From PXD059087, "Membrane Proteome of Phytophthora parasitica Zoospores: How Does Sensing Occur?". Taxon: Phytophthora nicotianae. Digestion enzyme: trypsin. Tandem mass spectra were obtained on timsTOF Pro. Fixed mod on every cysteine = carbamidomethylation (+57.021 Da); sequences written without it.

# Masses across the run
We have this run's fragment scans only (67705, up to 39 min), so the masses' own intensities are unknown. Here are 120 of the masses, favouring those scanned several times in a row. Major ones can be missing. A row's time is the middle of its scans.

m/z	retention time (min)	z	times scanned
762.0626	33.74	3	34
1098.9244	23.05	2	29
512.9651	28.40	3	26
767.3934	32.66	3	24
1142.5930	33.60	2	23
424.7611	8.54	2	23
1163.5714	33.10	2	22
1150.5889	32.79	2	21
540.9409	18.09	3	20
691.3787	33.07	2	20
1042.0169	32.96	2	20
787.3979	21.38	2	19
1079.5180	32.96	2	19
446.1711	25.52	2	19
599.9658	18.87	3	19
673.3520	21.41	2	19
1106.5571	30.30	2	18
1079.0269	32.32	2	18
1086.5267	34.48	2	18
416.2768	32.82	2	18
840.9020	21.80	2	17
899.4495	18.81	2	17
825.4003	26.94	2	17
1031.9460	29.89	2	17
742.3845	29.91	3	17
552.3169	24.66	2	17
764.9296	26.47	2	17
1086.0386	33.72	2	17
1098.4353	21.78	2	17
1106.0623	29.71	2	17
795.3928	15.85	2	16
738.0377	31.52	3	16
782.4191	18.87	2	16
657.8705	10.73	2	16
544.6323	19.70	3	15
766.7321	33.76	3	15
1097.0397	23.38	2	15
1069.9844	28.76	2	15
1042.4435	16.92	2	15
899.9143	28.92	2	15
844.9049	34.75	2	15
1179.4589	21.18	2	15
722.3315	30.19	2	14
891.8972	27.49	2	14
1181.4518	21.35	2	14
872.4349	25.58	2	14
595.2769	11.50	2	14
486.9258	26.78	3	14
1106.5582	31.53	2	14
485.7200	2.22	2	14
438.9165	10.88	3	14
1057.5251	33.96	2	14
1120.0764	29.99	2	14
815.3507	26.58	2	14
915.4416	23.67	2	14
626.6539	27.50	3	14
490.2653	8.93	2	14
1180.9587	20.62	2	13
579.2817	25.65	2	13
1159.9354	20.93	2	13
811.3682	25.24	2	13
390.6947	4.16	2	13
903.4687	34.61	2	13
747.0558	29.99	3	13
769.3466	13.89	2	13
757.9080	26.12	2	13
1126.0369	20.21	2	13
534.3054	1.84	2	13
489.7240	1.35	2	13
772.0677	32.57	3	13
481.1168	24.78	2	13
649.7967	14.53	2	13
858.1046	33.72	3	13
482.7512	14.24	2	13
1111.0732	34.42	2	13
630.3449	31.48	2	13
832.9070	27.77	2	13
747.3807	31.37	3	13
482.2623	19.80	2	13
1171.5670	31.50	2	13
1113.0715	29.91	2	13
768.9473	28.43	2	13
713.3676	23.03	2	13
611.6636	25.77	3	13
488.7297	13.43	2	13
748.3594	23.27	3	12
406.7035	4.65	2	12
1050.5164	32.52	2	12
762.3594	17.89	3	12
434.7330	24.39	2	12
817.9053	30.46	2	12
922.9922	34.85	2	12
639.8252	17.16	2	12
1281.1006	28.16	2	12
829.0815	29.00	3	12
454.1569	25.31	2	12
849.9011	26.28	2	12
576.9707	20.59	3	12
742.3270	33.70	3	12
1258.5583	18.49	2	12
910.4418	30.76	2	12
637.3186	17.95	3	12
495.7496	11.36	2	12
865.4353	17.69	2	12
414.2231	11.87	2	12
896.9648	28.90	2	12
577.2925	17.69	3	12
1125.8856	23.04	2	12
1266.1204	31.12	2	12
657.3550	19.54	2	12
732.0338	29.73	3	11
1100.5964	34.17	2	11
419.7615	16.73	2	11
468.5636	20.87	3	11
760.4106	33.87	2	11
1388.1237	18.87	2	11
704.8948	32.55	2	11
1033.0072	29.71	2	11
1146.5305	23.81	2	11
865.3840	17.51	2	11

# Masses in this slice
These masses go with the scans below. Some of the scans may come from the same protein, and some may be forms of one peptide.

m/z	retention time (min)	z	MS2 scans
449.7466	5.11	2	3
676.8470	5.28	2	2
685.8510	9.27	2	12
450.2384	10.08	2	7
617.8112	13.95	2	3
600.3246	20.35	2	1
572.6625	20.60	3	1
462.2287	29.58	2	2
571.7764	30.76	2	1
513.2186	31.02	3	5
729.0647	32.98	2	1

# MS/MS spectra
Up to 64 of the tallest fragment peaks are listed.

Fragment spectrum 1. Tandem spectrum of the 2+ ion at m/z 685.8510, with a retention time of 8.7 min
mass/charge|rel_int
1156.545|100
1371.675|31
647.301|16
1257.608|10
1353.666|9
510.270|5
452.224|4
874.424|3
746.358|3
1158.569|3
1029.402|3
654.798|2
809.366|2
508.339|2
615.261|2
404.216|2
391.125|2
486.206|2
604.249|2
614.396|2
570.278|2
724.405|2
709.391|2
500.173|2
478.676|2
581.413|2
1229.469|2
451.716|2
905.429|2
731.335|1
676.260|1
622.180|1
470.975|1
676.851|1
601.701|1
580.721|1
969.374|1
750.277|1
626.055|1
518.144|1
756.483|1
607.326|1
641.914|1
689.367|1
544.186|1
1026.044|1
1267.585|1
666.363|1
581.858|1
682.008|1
Fragment matches:
647.301	y7
746.358	y8
874.424	y9
1156.545	y12
1257.608	y13
724.405	b7
570.278	y12-NH3 2+
607.326	b6-H2O
676.851	prec-H2O 2+
510.270	int. PGQQV
Possible identities: {"LTPGQQVPSN(+0.98)GGSK": 0.25}
Source protein: Ras GTP-binding protein YPT1 (AM587_10017459, W2MVW7), if the peptide is right

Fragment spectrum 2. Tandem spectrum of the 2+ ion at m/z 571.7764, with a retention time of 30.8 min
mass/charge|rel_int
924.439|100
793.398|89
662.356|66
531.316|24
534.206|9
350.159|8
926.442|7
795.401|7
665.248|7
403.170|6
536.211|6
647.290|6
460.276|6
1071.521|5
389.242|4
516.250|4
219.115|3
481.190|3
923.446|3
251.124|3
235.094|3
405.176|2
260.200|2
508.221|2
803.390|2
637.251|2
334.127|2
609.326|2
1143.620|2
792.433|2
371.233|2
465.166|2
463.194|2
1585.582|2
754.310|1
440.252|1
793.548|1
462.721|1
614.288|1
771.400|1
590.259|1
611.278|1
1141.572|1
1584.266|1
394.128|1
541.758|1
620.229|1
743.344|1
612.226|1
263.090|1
Fragment matches:
260.200	y2
389.242	y3
460.276	y4
531.316	y5
662.356	y6
793.398	y7
924.439	y8
462.721	y8 2+
1071.521	y9
219.115	b2
350.159	b3
481.190	b4
612.226	b5
754.310	b7
371.233	y3-H2O
665.248	b6-H2O
235.094	int. MM-CO
263.090	int. MM
334.127	int. MMA
394.128	int. MMM
465.166	int. MMMA
Possible identities: {"AFMMMAAQ(+0.98)IK": 0.99}
Source protein: Ras GTP-binding protein YPT1 (AM587_10017459, W2MVW7)

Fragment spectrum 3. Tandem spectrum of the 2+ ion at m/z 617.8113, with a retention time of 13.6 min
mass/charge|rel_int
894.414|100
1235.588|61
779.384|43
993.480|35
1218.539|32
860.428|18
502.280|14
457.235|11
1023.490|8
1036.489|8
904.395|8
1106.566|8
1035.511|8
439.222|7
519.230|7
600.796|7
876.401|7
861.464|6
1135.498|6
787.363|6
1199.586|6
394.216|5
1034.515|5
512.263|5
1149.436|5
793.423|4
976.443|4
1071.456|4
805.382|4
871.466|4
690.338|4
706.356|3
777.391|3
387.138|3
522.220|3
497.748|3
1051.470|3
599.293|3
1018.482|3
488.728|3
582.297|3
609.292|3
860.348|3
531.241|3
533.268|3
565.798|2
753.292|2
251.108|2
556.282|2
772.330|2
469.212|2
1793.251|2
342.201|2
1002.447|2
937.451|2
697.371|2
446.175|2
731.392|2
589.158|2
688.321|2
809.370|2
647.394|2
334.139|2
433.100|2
Fragment matches: none made
Possible identities: no peptide assigned

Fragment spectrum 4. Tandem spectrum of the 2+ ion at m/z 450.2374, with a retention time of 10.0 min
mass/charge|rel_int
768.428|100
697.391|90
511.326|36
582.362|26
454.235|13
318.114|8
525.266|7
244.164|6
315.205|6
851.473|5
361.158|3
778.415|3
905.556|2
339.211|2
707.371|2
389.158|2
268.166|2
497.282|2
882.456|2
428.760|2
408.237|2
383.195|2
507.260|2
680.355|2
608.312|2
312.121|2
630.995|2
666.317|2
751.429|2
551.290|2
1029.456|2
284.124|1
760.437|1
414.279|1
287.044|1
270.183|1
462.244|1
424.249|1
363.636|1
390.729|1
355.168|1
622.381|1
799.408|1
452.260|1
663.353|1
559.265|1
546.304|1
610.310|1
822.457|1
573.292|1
Fragment matches:
244.164	y2
315.205	y3
414.279	y4
511.326	y5
582.362	y6
697.391	y7
768.428	y8
318.114	b3
680.355	y7-NH3
268.166	int. APV
284.124	int. N(+0.98)AP
383.195	int. N(+0.98)APV
Possible identities: {"MAN(+0.98)APVAPK": 0.99}
Source protein: Ras GTP-binding protein YPT1 (AM587_10017459, W2MVW7)

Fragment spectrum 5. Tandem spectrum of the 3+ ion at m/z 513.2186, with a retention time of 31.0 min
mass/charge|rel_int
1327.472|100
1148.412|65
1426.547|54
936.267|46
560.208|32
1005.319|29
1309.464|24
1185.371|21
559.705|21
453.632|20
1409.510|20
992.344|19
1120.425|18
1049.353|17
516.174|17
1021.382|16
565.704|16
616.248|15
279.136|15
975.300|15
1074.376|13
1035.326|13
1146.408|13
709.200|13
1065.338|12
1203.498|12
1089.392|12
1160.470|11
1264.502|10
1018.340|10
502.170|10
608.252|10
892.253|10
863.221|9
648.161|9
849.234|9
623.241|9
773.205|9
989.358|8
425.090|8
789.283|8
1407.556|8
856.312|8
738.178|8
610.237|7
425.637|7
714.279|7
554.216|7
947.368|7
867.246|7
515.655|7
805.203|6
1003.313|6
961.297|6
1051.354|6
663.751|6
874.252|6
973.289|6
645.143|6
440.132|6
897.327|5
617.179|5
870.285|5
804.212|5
Fragment matches: none made
Possible identities: unknown

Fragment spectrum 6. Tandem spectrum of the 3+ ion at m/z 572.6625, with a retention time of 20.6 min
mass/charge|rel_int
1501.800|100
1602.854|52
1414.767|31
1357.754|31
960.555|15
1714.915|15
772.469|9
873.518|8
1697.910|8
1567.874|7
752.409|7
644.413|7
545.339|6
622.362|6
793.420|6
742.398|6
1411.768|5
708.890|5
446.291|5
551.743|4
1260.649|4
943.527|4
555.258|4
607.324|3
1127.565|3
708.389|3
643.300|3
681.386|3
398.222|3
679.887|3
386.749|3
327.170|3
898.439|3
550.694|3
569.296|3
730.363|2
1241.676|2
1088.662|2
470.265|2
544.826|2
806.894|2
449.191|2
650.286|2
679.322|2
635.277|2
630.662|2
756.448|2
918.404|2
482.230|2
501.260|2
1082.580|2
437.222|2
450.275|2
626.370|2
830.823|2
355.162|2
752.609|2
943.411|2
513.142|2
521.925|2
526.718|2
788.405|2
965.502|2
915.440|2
Fragment matches: none made
Possible identities: no confident match
Several fragments fit a peptide of similar m/z: ITSGPGDKPQITVQFK/3 at m/z 572.65, with y8 960.555, y12 1357.754, y13 1414.767, y14 1501.800, y15 1602.854

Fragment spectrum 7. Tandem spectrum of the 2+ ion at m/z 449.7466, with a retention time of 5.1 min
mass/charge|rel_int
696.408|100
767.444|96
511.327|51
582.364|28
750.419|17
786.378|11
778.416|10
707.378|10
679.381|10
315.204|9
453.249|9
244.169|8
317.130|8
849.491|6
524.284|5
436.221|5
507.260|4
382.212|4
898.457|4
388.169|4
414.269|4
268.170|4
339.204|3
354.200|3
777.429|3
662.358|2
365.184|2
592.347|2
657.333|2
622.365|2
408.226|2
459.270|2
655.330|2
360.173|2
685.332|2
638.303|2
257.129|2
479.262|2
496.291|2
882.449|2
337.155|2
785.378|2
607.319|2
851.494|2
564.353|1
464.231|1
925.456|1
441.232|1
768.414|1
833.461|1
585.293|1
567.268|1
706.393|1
Against scan 4, the neutral mass is about 0.98 Da lighter. Recurring here: scan 4's y2, y3, y4, y5 and y6. Moved by the same mass: scan 4's b3 to 317.130, y7 to 696.408, y8 to 767.444.
Fragment matches:
244.169	y2
315.204	y3
414.269	y4
511.327	y5
582.364	y6
696.408	y7
767.444	y8
317.130	b3
388.169	b4
655.330	b7
679.381	y7-NH3
750.419	y8-NH3
567.268	b6-NH3
638.303	b7-NH3
360.173	a4
441.232	prec-NH3 2+
339.204	int. APVA
382.212	int. NAPV
Possible identities: {"MANAPVAPK": 0.99}
Source protein: Ras GTP-binding protein YPT1 (AM587_10017459, W2MVW7)

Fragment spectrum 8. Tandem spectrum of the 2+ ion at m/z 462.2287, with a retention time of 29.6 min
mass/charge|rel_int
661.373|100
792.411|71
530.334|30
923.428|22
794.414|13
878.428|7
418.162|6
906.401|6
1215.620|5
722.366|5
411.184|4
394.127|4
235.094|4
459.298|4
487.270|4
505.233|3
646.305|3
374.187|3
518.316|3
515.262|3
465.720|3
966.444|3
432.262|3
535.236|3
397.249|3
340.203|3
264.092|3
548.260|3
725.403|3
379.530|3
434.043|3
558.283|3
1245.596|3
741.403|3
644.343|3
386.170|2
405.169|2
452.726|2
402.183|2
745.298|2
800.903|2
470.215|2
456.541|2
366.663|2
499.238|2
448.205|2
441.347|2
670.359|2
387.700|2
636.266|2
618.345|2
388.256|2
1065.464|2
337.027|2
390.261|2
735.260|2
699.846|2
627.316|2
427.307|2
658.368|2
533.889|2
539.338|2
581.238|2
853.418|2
Fragment matches:
388.256	y3
459.298	y4
530.334	y5
661.373	y6
792.411	y7
394.127	b3
644.343	y6-NH3
235.094	a2
402.183	int. MAAQ
Possible identities: {"MMMAAQIK": 0.99}
Source protein: Ras GTP-binding protein YPT1 (AM587_10017459, W2MVW7)

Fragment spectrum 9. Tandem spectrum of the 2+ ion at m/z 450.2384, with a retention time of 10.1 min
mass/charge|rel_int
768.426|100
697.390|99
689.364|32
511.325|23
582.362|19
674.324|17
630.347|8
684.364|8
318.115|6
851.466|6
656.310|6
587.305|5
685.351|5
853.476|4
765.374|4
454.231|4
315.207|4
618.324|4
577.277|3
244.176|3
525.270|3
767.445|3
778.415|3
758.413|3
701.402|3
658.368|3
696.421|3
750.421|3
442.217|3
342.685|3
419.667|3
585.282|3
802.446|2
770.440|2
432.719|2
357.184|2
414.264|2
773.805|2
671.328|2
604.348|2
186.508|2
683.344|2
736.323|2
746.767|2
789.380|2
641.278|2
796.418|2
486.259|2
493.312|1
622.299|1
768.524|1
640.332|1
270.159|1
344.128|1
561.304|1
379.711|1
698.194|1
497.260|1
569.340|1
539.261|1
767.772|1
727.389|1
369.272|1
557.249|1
The same precursor as scan 4 and at about the same time. The peaks in common include scan 4's b3, y3, y5, y6, y7 and y8.
Fragment matches:
315.207	y3
511.325	y5
582.362	y6
697.390	y7
768.426	y8
318.115	b3
656.310	b7
Possible identities: {"MAN(+0.98)APVAPK": 0.99}
Source protein: Ras GTP-binding protein YPT1 (AM587_10017459, W2MVW7)

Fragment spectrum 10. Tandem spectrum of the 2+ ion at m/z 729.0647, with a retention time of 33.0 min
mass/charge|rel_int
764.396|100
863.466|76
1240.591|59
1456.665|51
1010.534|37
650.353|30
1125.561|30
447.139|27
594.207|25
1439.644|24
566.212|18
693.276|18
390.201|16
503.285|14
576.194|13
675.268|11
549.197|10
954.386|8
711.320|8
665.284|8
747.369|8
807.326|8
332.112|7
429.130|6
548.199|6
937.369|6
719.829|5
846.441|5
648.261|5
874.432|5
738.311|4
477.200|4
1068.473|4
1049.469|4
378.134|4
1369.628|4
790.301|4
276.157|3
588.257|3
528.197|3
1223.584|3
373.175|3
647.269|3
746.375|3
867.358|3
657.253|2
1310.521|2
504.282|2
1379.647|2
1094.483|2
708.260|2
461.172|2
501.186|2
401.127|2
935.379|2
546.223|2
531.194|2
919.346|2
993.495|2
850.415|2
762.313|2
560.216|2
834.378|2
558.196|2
Fragment matches: none made
Possible identities: none found
Several fragments fit a peptide of similar m/z: SEDDFVNFLNEK/2 at m/z 728.84, with y2 276.157, y3 390.201, b4 447.139, y4 503.285, b5 594.207, y5 650.353, b6 693.276, y6 764.396, y7 863.466, b8 954.386, y8 1010.534, y9 1125.561, y10 1240.591, y11 1369.628

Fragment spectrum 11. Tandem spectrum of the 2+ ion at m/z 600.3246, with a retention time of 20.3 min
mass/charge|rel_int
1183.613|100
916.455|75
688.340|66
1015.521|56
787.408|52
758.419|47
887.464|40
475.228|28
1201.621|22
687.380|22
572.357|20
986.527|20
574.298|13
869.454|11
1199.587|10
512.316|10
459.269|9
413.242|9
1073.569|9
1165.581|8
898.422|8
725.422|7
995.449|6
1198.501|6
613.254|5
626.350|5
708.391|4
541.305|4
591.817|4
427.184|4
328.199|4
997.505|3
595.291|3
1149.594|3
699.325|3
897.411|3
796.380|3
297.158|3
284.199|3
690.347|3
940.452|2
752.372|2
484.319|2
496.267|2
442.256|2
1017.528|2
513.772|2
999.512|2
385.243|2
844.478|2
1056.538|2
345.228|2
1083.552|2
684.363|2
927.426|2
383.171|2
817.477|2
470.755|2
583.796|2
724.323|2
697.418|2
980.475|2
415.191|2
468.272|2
Fragment matches:
475.228	y4
574.298	y5
688.340	y6
787.408	y7
916.455	y8
1015.521	y9
284.199	b3
413.242	b4
512.316	b5
626.350	b6
725.422	b7
997.505	y9-H2O
708.391	b7-NH3
385.243	a4
591.817	prec-NH3 2+
Possible identities: {"ALVEVNVGQDR": 0.99}
Source protein: D-serine dehydratase-like domain-containing protein (L917_17654, W2KCP6)

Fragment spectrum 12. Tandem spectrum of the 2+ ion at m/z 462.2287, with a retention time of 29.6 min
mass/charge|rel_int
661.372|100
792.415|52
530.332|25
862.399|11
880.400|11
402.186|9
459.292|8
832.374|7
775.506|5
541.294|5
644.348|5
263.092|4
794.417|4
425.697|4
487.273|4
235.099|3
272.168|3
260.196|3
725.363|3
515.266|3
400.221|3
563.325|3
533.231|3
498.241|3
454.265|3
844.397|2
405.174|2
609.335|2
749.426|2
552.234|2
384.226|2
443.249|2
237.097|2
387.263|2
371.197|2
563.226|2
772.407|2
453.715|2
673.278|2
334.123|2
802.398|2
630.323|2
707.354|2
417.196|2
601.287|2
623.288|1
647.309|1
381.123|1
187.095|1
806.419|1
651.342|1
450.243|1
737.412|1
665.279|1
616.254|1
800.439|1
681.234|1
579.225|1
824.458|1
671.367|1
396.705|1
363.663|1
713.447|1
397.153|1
The same precursor as scan 8 and at about the same time. Recurring here: scan 8's y4, y5, y6 and y7.
Fragment matches:
260.196	y2
459.292	y4
530.332	y5
661.372	y6
792.415	y7
396.705	y7 2+
263.092	b2
644.348	y6-NH3
453.715	prec-NH3 2+
384.226	int. AAQI
Possible identities: {"MMMAAQIK": 0.98}
Source protein: Ras GTP-binding protein YPT1 (AM587_10017459, W2MVW7)

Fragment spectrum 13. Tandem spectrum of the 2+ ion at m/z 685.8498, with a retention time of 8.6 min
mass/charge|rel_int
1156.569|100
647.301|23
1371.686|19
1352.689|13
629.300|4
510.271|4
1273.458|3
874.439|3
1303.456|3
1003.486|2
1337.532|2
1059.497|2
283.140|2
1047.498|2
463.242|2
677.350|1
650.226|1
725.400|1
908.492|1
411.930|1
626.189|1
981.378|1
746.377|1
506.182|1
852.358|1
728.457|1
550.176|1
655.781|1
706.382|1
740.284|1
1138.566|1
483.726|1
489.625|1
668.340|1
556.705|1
Fragment matches:
647.301	y7
746.377	y8
874.439	y9
1059.497	y11
1156.569	y12
629.300	y13 2+
908.492	b9
1138.566	y12-H2O
706.382	b7-H2O
677.350	prec-NH3 2+
283.140	int. PGQ
510.271	int. PGQQV
Possible identities: {"LTPGQQVPSN(+0.98)GGSK": 0.70}
Source protein: Ras GTP-binding protein YPT1 (AM587_10017459, W2MVW7), if the peptide is right

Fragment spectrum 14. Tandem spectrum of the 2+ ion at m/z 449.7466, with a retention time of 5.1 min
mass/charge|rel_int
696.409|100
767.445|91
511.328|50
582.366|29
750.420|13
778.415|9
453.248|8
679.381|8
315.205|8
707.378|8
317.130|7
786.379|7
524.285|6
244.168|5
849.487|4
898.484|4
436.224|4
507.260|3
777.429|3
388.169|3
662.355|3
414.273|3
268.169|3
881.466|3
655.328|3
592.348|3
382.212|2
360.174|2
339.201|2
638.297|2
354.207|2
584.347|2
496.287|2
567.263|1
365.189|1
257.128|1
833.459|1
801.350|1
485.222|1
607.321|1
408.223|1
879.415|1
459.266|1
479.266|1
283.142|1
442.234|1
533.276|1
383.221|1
Same precursor as scan 7 and at about the same time. The peaks in common include scan 7's b7, y2, y3, y4, y5, y6, y7 and y8.
Fragment matches:
244.168	y2
315.205	y3
414.273	y4
511.328	y5
582.366	y6
696.409	y7
767.445	y8
317.130	b3
388.169	b4
485.222	b5
655.328	b7
679.381	y7-NH3
750.420	y8-NH3
567.263	b6-NH3
638.297	b7-NH3
360.174	a4
898.484	prec
257.128	int. ANA
268.169	int. APV
283.142	int. NAP
382.212	int. NAPV
Possible identities: {"MANAPVAPK": 0.99}
Source protein: Ras GTP-binding protein YPT1 (AM587_10017459, W2MVW7)

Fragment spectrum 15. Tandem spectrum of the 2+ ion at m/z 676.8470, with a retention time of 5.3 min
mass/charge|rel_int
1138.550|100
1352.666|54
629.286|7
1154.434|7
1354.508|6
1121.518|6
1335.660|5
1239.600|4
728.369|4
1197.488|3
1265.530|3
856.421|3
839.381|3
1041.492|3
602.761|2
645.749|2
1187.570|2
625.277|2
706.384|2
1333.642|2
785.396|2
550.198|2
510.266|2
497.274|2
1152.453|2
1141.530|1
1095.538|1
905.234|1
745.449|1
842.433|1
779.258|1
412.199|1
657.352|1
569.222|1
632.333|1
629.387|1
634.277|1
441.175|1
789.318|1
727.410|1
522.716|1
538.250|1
Fragment matches:
629.286	y7
728.369	y8
856.421	y9
1041.492	y11
1138.550	y12
1239.600	y13
497.274	b5
839.381	y9-NH3
1121.518	y12-NH3
706.384	b7-H2O
510.266	int. PGQQV
Possible identities: {"LTPGQQVPSN(-17.03)GGSK": 0.30}
Source protein: Ras GTP-binding protein YPT1 (AM587_10017459, W2MVW7), if the peptide is right

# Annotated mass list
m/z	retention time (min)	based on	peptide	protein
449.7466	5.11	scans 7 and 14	MANAPVAPK	Ras GTP-binding protein YPT1 (W2MVW7)
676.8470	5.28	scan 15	LTPGQQVPSN(-17.03)GGSK (only a guess)	Ras GTP-binding protein YPT1 (W2MVW7), if the peptide is right
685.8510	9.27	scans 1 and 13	LTPGQQVPSN(+0.98)GGSK (uncertain)	Ras GTP-binding protein YPT1 (W2MVW7), if the peptide is right
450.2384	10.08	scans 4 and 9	MAN(+0.98)APVAPK	Ras GTP-binding protein YPT1 (W2MVW7)
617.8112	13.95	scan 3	not assigned	-
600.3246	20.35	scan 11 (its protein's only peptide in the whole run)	ALVEVNVGQDR	D-serine dehydratase-like domain-containing protein (W2KCP6) (rests on one peptide)
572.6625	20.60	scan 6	not assigned	-
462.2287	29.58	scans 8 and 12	MMMAAQIK	Ras GTP-binding protein YPT1 (W2MVW7)
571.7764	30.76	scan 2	AFMMMAAQ(+0.98)IK	Ras GTP-binding protein YPT1 (W2MVW7)
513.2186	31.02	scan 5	not assigned	-
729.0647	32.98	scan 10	not assigned	-

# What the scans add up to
- Scans 2, 4, 7, 8, 9, 12 and 14: 3 peptides of Ras GTP-binding protein YPT1 (AM587_10017459, W2MVW7). These scans cover residues 161-170 and 173-181 of its 201 residues. Scans 1, 13 and 15 may belong here too.